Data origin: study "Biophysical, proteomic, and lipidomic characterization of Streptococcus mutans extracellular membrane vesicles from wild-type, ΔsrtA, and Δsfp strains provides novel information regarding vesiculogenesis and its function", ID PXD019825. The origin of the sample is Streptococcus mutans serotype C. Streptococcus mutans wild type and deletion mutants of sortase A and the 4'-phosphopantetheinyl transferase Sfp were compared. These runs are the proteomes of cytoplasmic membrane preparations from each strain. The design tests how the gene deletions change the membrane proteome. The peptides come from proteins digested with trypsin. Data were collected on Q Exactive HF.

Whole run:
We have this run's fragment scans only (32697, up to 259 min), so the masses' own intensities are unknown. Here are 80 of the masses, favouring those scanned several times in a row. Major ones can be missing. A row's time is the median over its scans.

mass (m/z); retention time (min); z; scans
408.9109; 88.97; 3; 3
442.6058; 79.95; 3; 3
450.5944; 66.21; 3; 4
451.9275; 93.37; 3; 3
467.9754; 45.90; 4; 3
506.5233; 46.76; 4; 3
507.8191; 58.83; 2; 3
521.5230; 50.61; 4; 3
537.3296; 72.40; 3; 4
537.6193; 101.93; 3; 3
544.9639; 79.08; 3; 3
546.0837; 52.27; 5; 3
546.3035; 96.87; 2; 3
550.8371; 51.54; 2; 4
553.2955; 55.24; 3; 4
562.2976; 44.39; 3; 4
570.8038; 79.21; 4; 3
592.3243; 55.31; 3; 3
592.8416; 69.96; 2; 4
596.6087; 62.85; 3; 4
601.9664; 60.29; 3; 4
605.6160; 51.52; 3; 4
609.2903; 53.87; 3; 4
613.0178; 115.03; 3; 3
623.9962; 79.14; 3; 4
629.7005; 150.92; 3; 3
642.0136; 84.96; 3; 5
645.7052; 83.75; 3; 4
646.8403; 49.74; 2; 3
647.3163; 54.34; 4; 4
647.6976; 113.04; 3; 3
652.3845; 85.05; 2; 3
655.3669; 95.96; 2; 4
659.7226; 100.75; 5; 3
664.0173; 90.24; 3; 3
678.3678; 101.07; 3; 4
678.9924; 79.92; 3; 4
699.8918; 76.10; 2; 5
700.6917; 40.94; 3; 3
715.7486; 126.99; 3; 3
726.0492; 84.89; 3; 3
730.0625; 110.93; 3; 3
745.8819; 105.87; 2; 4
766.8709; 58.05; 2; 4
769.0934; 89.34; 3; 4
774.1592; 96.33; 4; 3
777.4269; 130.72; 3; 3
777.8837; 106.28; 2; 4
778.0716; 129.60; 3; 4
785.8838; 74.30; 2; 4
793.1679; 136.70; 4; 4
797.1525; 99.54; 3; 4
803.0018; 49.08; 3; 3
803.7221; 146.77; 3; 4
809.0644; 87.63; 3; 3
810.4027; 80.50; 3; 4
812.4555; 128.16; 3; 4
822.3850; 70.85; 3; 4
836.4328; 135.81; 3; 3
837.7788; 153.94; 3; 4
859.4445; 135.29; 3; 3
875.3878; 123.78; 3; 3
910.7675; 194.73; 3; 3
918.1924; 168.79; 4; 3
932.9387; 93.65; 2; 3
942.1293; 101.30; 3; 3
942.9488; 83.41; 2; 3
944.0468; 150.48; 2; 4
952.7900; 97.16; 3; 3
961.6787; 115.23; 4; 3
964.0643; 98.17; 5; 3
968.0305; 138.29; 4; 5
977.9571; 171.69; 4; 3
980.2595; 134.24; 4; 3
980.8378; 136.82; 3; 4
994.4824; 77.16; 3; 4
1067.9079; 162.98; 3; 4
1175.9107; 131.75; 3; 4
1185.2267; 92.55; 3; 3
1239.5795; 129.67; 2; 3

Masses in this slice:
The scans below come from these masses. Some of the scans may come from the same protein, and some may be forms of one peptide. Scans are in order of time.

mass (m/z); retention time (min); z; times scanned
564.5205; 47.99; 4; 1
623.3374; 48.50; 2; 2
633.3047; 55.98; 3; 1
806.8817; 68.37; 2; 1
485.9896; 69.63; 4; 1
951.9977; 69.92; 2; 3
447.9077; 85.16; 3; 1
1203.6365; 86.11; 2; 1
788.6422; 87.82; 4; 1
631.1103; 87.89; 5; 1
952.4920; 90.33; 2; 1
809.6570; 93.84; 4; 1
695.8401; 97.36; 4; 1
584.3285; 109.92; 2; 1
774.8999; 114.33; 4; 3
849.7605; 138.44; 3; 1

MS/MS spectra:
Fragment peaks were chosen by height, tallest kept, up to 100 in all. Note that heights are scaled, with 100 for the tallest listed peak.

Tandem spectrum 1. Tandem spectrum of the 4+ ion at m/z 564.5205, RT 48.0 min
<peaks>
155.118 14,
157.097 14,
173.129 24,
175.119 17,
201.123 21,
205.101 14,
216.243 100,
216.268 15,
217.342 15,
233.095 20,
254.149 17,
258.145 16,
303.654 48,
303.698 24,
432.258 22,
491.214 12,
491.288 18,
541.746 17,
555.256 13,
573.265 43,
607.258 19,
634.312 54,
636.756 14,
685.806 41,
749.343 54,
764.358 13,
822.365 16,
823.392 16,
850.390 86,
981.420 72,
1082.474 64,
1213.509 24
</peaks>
Peptide: NDKNTLTVGVMTMTDSDKER
Est. probability: 90%
Peak assignments: {"y7": 850.390, "y8": 981.420, "y9": 1082.474, "y5": 634.312, "y6": 749.343, "b5": 573.265, "y10": 1213.509, "internal TV-CO": 173.129, "y3": 432.258, "internal TV": 201.123, "internal MT": 233.095, "y10^2": 607.258, "y1": 175.119, "y9^2": 541.746, "internal KE": 258.145, "internal VG": 157.097, "internal MT-CO": 205.101, "b5-H2O": 555.256, "y8^2": 491.214}

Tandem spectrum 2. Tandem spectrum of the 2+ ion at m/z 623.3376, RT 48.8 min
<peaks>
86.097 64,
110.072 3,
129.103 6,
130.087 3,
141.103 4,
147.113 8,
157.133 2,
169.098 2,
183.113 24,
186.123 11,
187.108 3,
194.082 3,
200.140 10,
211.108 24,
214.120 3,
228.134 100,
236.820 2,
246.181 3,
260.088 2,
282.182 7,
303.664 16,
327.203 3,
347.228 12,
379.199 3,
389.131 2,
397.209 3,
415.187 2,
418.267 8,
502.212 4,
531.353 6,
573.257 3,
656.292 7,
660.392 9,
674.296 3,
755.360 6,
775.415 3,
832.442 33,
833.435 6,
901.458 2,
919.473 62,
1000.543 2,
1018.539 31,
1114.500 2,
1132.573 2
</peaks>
Peptide: LNVSGDELATVK
Est. probability: 99%
Peak assignments: {"b2": 228.134, "immonium L/I": 86.097, "y9": 919.473, "y8": 832.442, "y10": 1018.539, "b2-NH3": 211.108, "y3": 347.228, "internal NV-CO": 186.123, "a2": 200.140, "y6": 660.392, "y1": 147.113, "y4": 418.267, "y1-H2O": 129.103, "y5": 531.353, "b3": 327.203, "b4-NH3": 397.209, "y7": 775.415, "y1-NH3": 130.087, "internal NV": 214.120, "internal VS": 187.108, "y2": 246.181, "y9-H2O": 901.458, "internal SGD": 260.088, "internal VS-H2O": 169.098, "y10-H2O": 1000.543, "y11": 1132.573, "internal SGDE": 389.131}

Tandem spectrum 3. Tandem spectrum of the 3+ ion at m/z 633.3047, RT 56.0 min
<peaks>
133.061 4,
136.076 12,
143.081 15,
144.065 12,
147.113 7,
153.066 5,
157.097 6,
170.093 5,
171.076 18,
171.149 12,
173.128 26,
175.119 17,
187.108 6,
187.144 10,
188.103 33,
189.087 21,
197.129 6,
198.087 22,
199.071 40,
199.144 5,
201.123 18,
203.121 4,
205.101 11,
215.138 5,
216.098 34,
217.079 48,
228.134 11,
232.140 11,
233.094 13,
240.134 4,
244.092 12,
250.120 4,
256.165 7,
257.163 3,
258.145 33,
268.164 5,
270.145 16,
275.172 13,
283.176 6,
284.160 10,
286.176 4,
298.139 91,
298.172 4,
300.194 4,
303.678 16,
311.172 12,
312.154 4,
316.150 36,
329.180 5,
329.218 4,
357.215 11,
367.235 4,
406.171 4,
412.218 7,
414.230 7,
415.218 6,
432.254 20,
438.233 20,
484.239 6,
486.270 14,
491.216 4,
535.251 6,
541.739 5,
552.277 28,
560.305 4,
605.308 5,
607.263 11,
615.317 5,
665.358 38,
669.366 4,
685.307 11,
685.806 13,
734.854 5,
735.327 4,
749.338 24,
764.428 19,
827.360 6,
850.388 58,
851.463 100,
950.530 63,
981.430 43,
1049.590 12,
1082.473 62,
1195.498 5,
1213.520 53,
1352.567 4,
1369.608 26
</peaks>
Against scan 1, the neutral mass is about 357.16 Da lighter. Shared peaks include that scan's y6, y7, y8, y8^2, y9, y9^2, y10 and y10^2. Moved by the same mass: scan 1's b5 to 216.098 (b2 here).
Peptide: NTLTVGVMTMTDSDKER
Est. probability: 99%
Peak assignments: {"y9": 1082.473, "y7": 850.388, "y10": 1213.520, "y8": 981.430, "b2-NH3": 199.071, "b2": 216.098, "internal TVG": 258.145, "a2": 188.103, "y12": 1369.608, "y6": 749.338, "b2-H2O": 198.087, "y3": 432.254, "y1": 175.119, "y12^2 13C": 685.806, "b3-H2O": 311.172, "y12^2": 685.307, "y10^2": 607.263, "internal TVGV": 357.215, "internal VGV": 256.165, "b4-H2O": 412.218, "y9^2": 541.739, "y10-H2O": 1195.498, "y13^2": 734.854, "b3": 329.180, "internal TVG-H2O": 240.134, "y12-NH3": 1352.567, "y8^2": 491.216, "b3-NH3": 312.154}

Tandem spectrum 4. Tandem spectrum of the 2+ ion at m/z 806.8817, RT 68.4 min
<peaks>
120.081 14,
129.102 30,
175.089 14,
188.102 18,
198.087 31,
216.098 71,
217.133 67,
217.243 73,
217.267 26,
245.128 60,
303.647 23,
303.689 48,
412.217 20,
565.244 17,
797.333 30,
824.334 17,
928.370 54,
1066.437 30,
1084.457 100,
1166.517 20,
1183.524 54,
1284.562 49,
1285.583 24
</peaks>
Compared with scan 3, this peptide measures about 285.14 Da lighter. Shared peaks include that scan's b2. Moved by the same mass: scan 3's y7 to 565.244 (y5 here), y9 to 797.333 (y7 here), y10 to 928.370 (y8 here), y12 to 1084.457 (y10 here).
Peptide: NTLTVGVMTMTDSDK
Est. probability: 99%
Peak assignments: {"y10": 1084.457, "b2": 216.098, "y11": 1183.524, "y8": 928.370, "y12": 1284.562, "b2-H2O": 198.087, "y10-H2O": 1066.437, "y7": 797.333, "y1-H2O": 129.102, "b4-H2O": 412.217, "y11-NH3": 1166.517, "a2": 188.102, "y5": 565.244}

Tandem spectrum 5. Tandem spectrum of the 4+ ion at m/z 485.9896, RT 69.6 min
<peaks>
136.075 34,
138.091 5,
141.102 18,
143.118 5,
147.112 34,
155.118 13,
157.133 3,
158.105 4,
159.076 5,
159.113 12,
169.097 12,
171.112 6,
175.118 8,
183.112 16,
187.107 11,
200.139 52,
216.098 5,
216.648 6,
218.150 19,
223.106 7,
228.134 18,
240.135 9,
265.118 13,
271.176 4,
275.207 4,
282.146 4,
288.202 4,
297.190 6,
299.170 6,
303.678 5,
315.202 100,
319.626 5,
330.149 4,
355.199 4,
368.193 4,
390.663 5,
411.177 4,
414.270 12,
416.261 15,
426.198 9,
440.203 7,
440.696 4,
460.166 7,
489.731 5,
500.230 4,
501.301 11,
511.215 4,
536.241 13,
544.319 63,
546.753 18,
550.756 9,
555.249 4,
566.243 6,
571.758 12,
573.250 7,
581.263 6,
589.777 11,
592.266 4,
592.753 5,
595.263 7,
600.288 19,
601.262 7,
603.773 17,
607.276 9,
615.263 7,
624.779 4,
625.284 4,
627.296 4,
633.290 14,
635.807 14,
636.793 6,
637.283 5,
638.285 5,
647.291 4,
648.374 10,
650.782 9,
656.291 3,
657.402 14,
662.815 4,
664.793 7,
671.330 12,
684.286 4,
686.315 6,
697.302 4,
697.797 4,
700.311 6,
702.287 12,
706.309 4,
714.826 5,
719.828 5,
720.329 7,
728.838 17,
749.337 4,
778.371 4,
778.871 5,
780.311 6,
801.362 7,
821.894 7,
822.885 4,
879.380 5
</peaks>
Peptide: unidentified

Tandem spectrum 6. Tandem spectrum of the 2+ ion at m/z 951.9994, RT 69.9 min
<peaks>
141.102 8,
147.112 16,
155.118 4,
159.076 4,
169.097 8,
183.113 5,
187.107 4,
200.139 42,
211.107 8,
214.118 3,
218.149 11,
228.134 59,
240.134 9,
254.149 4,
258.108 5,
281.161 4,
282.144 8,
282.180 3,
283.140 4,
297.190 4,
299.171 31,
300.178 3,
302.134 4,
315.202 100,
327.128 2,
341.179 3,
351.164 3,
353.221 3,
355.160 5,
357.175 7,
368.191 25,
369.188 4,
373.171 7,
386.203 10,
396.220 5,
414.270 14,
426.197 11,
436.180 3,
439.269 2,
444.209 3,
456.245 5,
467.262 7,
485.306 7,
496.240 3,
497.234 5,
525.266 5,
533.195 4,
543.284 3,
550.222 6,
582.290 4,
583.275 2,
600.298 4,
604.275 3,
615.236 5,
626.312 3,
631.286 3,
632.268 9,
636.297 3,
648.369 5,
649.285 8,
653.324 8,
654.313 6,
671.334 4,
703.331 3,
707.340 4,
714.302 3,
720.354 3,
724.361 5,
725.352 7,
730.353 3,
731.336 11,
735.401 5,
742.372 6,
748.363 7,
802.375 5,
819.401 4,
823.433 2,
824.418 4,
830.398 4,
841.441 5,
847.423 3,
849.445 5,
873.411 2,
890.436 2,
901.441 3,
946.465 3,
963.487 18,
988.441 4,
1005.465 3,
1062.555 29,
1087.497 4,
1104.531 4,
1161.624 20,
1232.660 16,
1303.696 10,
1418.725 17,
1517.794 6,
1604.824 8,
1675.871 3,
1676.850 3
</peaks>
Peptide: NLASVDAAVVNNSYAVPAK
Est. probability: 99%
Peak assignments: {"y3": 315.202, "b2": 228.134, "a2": 200.139, "b3": 299.171, "y10": 1062.555, "b4-H2O": 368.191, "y11": 1161.624, "y9": 963.487, "y14": 1418.725, "y1": 147.112, "y12": 1232.660, "y4": 414.270, "y2": 218.149, "b4": 386.203, "y13": 1303.696, "internal PA": 169.097, "b3-NH3": 282.144, "b2-NH3": 211.107, "internal PA-CO": 141.102, "y16": 1604.824, "b7-H2O": 653.324, "b8-NH3": 725.352, "internal VDAA": 357.175, "b5-H2O": 467.262, "y5": 485.306, "internal ASVD": 373.171, "b8": 742.372, "b7-NH3": 654.313, "y15": 1517.794, "y7": 735.401, "b8-H2O": 724.361, "internal DAA": 258.108, "b9": 841.441, "y6": 648.369, "y8": 849.445, "b7": 671.334, "b6": 600.298, "internal SV": 187.107, "y3-H2O": 297.190, "b3-H2O": 281.161, "internal AS": 159.076, "b6-H2O": 582.290, "internal SVD": 302.134, "b9-NH3": 824.418, "y17": 1675.871, "internal VN": 214.118, "internal NSYA": 436.180, "y9-NH3": 946.465, "b6-NH3": 583.275, "b9-H2O": 823.433}

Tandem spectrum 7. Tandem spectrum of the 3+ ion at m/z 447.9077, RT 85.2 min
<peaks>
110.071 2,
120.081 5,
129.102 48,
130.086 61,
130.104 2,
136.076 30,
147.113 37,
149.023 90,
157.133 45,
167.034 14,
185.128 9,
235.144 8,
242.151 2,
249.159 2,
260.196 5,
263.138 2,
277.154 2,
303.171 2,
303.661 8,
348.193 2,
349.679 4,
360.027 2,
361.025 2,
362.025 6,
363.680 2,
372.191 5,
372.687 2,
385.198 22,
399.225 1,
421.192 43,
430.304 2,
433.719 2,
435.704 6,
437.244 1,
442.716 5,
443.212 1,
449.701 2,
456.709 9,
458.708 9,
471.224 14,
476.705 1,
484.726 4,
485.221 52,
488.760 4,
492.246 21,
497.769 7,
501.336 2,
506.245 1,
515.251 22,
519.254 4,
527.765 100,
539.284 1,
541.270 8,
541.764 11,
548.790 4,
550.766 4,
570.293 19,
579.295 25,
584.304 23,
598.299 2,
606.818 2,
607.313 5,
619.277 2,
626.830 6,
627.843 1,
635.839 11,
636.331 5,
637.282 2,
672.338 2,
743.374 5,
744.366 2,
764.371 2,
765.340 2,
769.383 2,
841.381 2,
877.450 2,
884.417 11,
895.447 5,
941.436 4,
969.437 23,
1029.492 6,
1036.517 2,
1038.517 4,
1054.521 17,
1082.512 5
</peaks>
Peptide: ALYVLQDAGLIK, carrying a calcium ion in place of two protons (+37.947 Da) at an undetermined site
Est. probability: 90%
Peak assignments: {"y1-NH3": 130.086, "y1-H2O": 129.102, "a2": 157.133, "y1": 147.113, "immonium Y": 136.076, "y10^2": 579.295, "b9": 969.437, "y10-H2O^2": 570.293, "a10": 1054.521, "y11^2": 635.839, "b2": 185.128, "y9^2": 497.769, "y11-H2O^2": 626.830, "b10": 1082.512, "y2": 260.196, "y8": 895.447, "y9-H2O^2": 488.760, "a9": 941.436, "y5": 501.336, "b7": 841.381, "y4": 430.304, "b3": 348.193, "y6-NH3": 637.282, "y8-H2O": 877.450, "y7-H2O": 764.371, "internal AGL": 242.151, "y1-H2O 13C": 130.104, "y7-NH3": 765.340}

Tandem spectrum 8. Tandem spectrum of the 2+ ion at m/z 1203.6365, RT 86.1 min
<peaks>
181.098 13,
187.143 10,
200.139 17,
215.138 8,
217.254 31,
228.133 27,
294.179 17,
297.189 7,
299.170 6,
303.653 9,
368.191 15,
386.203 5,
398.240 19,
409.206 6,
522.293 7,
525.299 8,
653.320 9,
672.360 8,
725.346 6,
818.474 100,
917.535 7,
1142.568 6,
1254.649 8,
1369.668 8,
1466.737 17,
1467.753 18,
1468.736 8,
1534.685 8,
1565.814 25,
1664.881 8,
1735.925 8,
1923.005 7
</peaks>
Against scan 6, the neutral mass is about 503.27 Da heavier. Recurring here: that scan's b2, b3 and b4. Moved by the same mass: scan 6's y3 to 818.474 (y7 here), y4 to 917.535 (y8 here), y9 to 1466.737 (y13 here), y10 to 1565.814 (y14 here), y11 to 1664.881 (y15 here).
Peptide: NLASVDAAVVNNSYAVPAKIDFK
Est. probability: 99%
Peak assignments: {"y7": 818.474, "b2": 228.133, "y14": 1565.814, "y13 13C": 1467.753, "y13": 1466.737, "a2": 200.139, "y2": 294.179, "b4-H2O": 368.191, "b7-H2O": 653.320, "y15": 1664.881, "internal PAKID": 525.299, "y16": 1735.925, "y4": 522.293, "internal PAK": 297.189, "y8": 917.535, "y3": 409.206, "b3": 299.170, "b8-NH3": 725.346, "b4": 386.203}

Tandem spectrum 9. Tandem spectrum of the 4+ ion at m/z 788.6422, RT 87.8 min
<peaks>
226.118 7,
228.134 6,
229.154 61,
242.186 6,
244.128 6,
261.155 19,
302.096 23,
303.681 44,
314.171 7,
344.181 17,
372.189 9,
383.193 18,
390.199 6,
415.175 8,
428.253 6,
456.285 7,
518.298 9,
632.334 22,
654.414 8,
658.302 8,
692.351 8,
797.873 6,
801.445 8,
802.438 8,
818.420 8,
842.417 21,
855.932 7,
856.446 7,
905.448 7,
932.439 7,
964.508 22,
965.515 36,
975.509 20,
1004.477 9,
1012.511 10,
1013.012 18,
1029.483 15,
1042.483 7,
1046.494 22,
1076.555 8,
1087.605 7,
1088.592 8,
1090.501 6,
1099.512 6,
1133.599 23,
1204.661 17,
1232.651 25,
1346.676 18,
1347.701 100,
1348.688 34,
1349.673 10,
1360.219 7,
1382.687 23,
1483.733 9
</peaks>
Peptide: ALKN[Deamidated]GEIDINSFQHYNFLNNWNKENK
Est. probability: 75%
Lower-ranked matches: ALKNGEIDINSFQHYNFLNNWNKENK with an M+1 precursor 10%
A deamidated peptide is hard to tell from a heavier isotope of the unmodified one.
Peak assignments for the first candidate: {"y5": 632.334, "y8": 1046.494, "b8": 842.417, "y2": 261.155, "y8-NH3": 1029.483, "y4": 518.298, "y3-H2O": 372.189, "y6": 818.420, "y17-NH3^2": 1090.501, "y3": 390.199, "b4": 428.253, "y2-NH3": 244.128}

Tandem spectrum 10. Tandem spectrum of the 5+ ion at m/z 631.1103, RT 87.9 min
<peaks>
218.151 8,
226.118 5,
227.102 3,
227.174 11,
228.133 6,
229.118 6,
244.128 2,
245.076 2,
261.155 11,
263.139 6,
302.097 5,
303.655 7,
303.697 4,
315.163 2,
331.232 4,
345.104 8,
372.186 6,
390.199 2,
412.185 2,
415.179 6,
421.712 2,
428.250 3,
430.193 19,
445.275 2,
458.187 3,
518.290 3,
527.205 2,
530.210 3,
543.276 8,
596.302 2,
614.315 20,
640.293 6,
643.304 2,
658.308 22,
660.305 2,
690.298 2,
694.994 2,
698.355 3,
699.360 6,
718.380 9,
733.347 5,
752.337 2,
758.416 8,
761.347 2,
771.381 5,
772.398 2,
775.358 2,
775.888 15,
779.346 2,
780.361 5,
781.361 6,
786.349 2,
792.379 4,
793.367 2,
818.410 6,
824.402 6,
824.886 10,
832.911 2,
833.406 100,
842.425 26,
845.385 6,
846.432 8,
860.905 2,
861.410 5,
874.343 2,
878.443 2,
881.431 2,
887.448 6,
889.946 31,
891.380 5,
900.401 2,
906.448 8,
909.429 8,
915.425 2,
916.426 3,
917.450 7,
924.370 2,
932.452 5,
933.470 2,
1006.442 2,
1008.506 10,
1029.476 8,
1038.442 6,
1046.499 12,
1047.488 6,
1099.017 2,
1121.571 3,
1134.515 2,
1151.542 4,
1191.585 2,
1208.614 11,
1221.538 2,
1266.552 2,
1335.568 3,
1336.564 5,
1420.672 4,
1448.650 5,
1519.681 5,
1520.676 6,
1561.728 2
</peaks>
Peptide: ALKN[Deamidated]GEIDINSFQHYNFLNNWNKENK
Est. probability: 95%
Peak assignments: {"b8": 842.425, "b6": 614.315, "internal KN[Deamidated]GE": 430.193, "b14-H2O^2": 775.888, "y8": 1046.499, "y2": 261.155, "y8-NH3": 1029.476, "b8-H2O": 824.402, "y6": 818.410, "y3-H2O": 372.186, "internal N[Deamidated]GEI": 415.179, "y7": 932.452, "internal N[Deamidated]GE": 302.097, "y12^2": 792.379, "y11": 1420.672, "y14-NH3^2": 916.426, "y4": 518.290, "b4": 428.250, "y7-NH3": 915.425, "y13^2": 860.905, "y2-NH3": 244.128, "y17^2": 1099.017, "b8^2": 421.712, "b6-H2O": 596.302, "y16^3": 694.994, "internal INS": 315.163, "y3": 390.199}

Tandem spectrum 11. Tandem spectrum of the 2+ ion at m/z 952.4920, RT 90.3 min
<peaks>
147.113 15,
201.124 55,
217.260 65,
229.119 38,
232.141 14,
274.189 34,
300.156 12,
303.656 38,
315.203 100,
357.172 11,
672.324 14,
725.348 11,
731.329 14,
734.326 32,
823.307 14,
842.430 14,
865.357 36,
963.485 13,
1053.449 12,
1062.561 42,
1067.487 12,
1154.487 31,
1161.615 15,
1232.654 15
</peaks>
Against scan 6, this peptide measures about 0.99 Da heavier. Recurring here: scan 6's y1, y3, y9, y10, y11 and y12. Shifted by that mass: scan 6's b2 to 229.119, b3 to 300.156, b7 to 672.324, b9 to 842.430.
Peptide: N[Deamidated]LASVDAAVVNNSYAVPAK
Est. probability: 90%
Peak assignments: {"y3": 315.203, "a2": 201.124, "y10": 1062.561, "b2": 229.119, "y11": 1161.615, "y1": 147.113, "y12": 1232.654, "b7": 672.324, "b9": 842.430, "y9": 963.485, "b3": 300.156, "b8-H2O": 725.348}

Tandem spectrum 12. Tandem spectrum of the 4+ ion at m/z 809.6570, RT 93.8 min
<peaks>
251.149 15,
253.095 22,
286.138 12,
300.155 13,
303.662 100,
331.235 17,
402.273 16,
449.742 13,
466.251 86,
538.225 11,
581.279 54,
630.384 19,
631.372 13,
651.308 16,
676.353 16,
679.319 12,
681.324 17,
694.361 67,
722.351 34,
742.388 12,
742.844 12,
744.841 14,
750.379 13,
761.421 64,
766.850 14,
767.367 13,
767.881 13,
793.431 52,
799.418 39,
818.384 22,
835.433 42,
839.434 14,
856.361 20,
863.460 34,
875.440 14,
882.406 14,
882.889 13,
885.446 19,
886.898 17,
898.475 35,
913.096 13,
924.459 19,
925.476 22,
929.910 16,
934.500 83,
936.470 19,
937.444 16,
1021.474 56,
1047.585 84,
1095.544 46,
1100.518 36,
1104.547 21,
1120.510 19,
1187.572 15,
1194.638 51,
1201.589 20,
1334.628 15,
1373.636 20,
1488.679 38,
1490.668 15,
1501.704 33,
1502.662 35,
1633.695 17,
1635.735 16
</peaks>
Peptide: VLGEVDHLAIFPATHFMTNDEHMEVAIAK
Est. probability: 99%
Peak assignments: {"b10": 1047.585, "b9": 934.500, "y7": 761.421, "y18^2": 1021.474, "b11": 1194.638, "y13": 1488.679, "y8": 898.475, "b8": 863.460, "y14^2": 818.384, "y6": 630.384, "y15^2": 886.898, "y3": 331.235, "y18^3": 681.324, "y16^2": 937.444, "y14": 1635.735, "y4": 402.273, "y13^2": 744.841, "internal LGE": 300.155, "b7": 750.379, "y8^2": 449.742, "y12^2": 679.319, "internal GEV": 286.138}

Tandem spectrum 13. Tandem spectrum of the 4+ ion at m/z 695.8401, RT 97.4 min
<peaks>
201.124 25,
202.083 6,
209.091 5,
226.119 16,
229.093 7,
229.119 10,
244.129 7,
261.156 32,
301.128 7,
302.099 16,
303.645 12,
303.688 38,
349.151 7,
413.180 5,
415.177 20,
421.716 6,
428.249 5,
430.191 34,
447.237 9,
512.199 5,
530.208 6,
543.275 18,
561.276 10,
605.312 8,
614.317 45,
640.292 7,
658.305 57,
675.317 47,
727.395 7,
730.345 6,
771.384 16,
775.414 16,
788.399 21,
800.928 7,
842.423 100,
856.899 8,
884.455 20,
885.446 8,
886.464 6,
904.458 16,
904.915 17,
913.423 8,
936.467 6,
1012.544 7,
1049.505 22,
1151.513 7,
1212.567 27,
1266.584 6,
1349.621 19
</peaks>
Against scan 10, this peptide measures about 371.18 Da lighter. Shared peaks include scan 10's b4, b6, b8, b8^2 and y2. Shifted by that mass, divided by the ion's charge: that scan's y6 to 447.237 (y3 here), y7 to 561.276 (y4 here), y8 to 675.317 (y5 here), y11 to 1049.505 (y8 here), y17^2 to 913.423 (y14^2 here).
Peptide: ALKN[Deamidated]GEIDINSFQHYNFLNNWNK
Est. probability: 95%
Peak assignments: {"b8": 842.423, "y5-NH3": 658.305, "y5": 675.317, "b6": 614.317, "internal KN[Deamidated]GE": 430.191, "y2": 261.156, "y9": 1212.567, "internal ID-CO": 201.124, "y8": 1049.505, "y6": 788.399, "y10": 1349.621, "y14-NH3^2": 904.915, "internal N[Deamidated]GE": 302.099, "y6-NH3": 771.384, "y4": 561.276, "internal ID": 229.119, "y3": 447.237, "y14^2": 913.423, "internal HY": 301.128, "y2-NH3": 244.129, "internal NN": 229.093, "b7": 727.395, "internal NSF": 349.151, "internal NS": 202.083, "b8^2": 421.716, "b4": 428.249}

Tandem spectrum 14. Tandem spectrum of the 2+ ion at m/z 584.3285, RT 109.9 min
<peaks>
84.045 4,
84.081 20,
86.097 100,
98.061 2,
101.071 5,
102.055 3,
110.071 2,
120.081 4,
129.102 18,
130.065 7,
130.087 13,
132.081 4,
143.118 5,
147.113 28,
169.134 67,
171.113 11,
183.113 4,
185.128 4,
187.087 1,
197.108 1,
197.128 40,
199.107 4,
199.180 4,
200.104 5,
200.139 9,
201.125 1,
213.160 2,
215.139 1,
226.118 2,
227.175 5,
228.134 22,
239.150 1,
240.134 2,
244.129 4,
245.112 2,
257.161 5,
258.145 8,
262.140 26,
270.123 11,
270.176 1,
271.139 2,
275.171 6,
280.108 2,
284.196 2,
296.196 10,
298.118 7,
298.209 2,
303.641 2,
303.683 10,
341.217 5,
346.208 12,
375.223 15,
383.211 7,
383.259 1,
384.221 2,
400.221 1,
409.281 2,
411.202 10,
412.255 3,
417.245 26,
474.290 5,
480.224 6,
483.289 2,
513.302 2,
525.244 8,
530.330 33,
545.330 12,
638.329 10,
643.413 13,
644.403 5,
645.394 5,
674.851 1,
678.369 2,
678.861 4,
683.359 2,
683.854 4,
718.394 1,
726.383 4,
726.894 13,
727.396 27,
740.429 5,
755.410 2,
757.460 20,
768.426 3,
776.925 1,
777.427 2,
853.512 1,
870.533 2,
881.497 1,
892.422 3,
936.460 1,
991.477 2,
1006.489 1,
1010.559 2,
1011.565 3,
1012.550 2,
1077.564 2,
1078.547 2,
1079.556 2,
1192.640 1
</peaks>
Peptide: [Gln->pyro-Glu]-QWINIIAAQK
Est. probability: 99%
Peak assignments: {"immonium L/I": 86.097, "y5": 530.330, "y1": 147.113, "y4": 417.245, "internal IN": 228.134, "y7": 757.460, "immonium K-NH3": 84.081, "y1-H2O": 129.102, "y1-NH3": 130.087, "y6": 643.413, "y3": 346.208, "a2": 270.123, "b3": 411.202, "b5": 638.329, "internal IN-CO": 200.139, "y2-NH3": 258.145, "b4": 525.244, "b2": 298.118, "a3": 383.211, "y2": 275.171, "internal INI": 341.217, "y7-NH3": 740.429, "immonium Q": 101.071, "y2-H2O": 257.161, "internal AQ": 200.104, "internal II": 227.175, "a1": 84.045, "internal IA": 185.128, "internal II-CO": 199.180, "internal NIIA": 412.255, "y5-NH3": 513.302, "internal IAAQ": 384.221, "internal AAQ": 271.139, "b2-H2O": 280.108, "y8": 870.533, "y4-NH3": 400.221, "y8-NH3": 853.512}

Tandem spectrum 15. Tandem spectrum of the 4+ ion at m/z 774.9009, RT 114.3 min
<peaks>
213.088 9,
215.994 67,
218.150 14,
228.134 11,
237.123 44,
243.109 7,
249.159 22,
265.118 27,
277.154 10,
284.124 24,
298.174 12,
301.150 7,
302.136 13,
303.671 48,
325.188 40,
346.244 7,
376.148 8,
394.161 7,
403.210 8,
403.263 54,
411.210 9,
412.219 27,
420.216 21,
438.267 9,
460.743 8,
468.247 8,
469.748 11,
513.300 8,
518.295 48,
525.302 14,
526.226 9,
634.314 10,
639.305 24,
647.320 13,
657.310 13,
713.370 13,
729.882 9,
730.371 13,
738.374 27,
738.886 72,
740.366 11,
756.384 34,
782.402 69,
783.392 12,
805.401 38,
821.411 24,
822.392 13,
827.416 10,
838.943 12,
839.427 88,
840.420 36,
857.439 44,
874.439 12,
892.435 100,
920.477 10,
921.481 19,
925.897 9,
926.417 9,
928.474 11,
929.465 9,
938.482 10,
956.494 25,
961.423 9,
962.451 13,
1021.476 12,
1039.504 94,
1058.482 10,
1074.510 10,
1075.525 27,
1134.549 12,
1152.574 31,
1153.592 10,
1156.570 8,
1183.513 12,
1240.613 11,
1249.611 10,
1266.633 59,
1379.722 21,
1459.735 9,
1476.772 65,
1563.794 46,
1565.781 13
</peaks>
Peptide: ENKGDLVTVAETYISPINLFSGTEN[Deamidated]GKAK
Est. probability: 99%
Peak assignments: {"y9": 892.435, "y10": 1039.504, "b8-H2O": 839.427, "y14^2": 738.886, "y15^2": 782.402, "y14": 1476.772, "y12": 1266.633, "y4": 403.263, "y5": 518.295, "y15": 1563.794, "b8": 857.439, "internal TY-CO": 237.123, "internal PIN": 325.188, "y8": 805.401, "b8-NH3": 840.420, "b7": 756.384, "y11": 1152.574, "internal SPIN": 412.219, "internal TY": 265.118, "b7-H2O": 738.374, "b9": 956.494, "internal AET-H2O": 284.124, "b6-H2O": 639.305, "internal YI-CO": 249.159, "b8-H2O^2": 420.216, "y13": 1379.722, "y2": 218.150, "y7-H2O": 730.371, "internal AET": 302.136, "b6": 657.310, "y16^2": 838.943, "internal ISP": 298.174, "y10-H2O": 1021.476, "y9-H2O": 874.439, "b9-H2O^2": 469.748, "internal IN": 228.134, "b12-NH3": 1240.613, "y17^2": 920.477, "b9-H2O": 938.482, "internal YI": 277.154, "y12-NH3": 1249.611, "internal PINL": 438.267, "b5-H2O": 526.226, "y14-H2O^2": 729.882, "y14-NH3": 1459.735, "b11": 1156.570, "y8^2": 403.210, "internal ETY-H2O": 376.148, "internal ETY": 394.161, "y3": 346.244, "internal KGD": 301.150}

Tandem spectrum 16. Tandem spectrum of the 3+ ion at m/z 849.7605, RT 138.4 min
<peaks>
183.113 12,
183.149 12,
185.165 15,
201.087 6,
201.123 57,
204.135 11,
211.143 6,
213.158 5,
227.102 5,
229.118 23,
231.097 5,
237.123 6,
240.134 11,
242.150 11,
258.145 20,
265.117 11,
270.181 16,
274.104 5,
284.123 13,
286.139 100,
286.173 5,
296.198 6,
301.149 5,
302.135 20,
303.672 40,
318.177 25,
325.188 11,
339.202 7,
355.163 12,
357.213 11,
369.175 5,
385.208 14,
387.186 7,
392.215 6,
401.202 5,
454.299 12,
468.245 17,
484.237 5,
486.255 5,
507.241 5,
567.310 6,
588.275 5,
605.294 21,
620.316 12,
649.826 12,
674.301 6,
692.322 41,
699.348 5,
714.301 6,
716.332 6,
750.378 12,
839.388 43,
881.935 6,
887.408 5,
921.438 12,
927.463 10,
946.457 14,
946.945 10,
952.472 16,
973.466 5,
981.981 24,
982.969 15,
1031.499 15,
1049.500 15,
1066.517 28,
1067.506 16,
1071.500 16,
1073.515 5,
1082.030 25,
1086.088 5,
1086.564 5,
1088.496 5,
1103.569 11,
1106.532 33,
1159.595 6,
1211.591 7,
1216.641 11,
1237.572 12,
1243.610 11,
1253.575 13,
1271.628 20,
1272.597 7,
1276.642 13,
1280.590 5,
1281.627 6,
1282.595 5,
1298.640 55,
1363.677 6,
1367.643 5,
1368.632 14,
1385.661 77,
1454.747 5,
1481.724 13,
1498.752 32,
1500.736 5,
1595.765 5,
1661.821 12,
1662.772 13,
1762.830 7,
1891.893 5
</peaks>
Peptide: none found

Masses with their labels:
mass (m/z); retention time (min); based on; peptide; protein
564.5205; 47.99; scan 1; NDKNTLTVGVMTMTDSDKER; Lipoprotein (A0AAX1K2N1)
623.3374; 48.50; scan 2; LNVSGDELATVK; Lipoprotein (A0AAX1K2N1)
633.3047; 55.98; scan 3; NTLTVGVMTMTDSDKER; Lipoprotein (A0AAX1K2N1)
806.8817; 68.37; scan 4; NTLTVGVMTMTDSDK; Lipoprotein (A0AAX1K2N1)
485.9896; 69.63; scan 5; unknown; -
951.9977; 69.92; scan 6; NLASVDAAVVNNSYAVPAK; Lipoprotein (A0AAX1K2N1)
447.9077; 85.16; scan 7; ALYVLQDAGLIK and a calcium ion in place of two protons (+37.947 Da), position not fixed by the fragments; Lipoprotein (A0AAX1K2N1)
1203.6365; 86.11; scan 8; NLASVDAAVVNNSYAVPAKIDFK; Lipoprotein (A0AAX1K2N1)
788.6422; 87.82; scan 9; ALKN[Deamidated]GEIDINSFQHYNFLNNWNKENK (uncertain); Lipoprotein (A0AAX1K2N1), if the peptide is right
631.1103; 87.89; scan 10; ALKN[Deamidated]GEIDINSFQHYNFLNNWNKENK; Lipoprotein (A0AAX1K2N1)
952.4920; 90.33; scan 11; N[Deamidated]LASVDAAVVNNSYAVPAK; Lipoprotein (A0AAX1K2N1)
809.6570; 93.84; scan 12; VLGEVDHLAIFPATHFMTNDEHMEVAIAK; uvrB
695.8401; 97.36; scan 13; ALKN[Deamidated]GEIDINSFQHYNFLNNWNK; Lipoprotein (A0AAX1K2N1)
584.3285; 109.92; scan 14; [Gln->pyro-Glu]-QWINIIAAQK; Lipoprotein (A0AAX1K2N1)
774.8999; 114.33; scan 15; ENKGDLVTVAETYISPINLFSGTEN[Deamidated]GKAK; Lipoprotein (A0AAX1K2N1)
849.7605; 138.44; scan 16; unknown; -

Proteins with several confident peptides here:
- Scans 1, 2, 3, 4, 6, 7, 8, 10, 11, 13, 14 and 15: 11 peptides of Lipoprotein (IGS65_008920, A0AAX1K2N1). These scans cover residues 27-46, 75-126, 151-174, 196-218 and 232-241 of its 280 residues. Scan 9 may belong here too.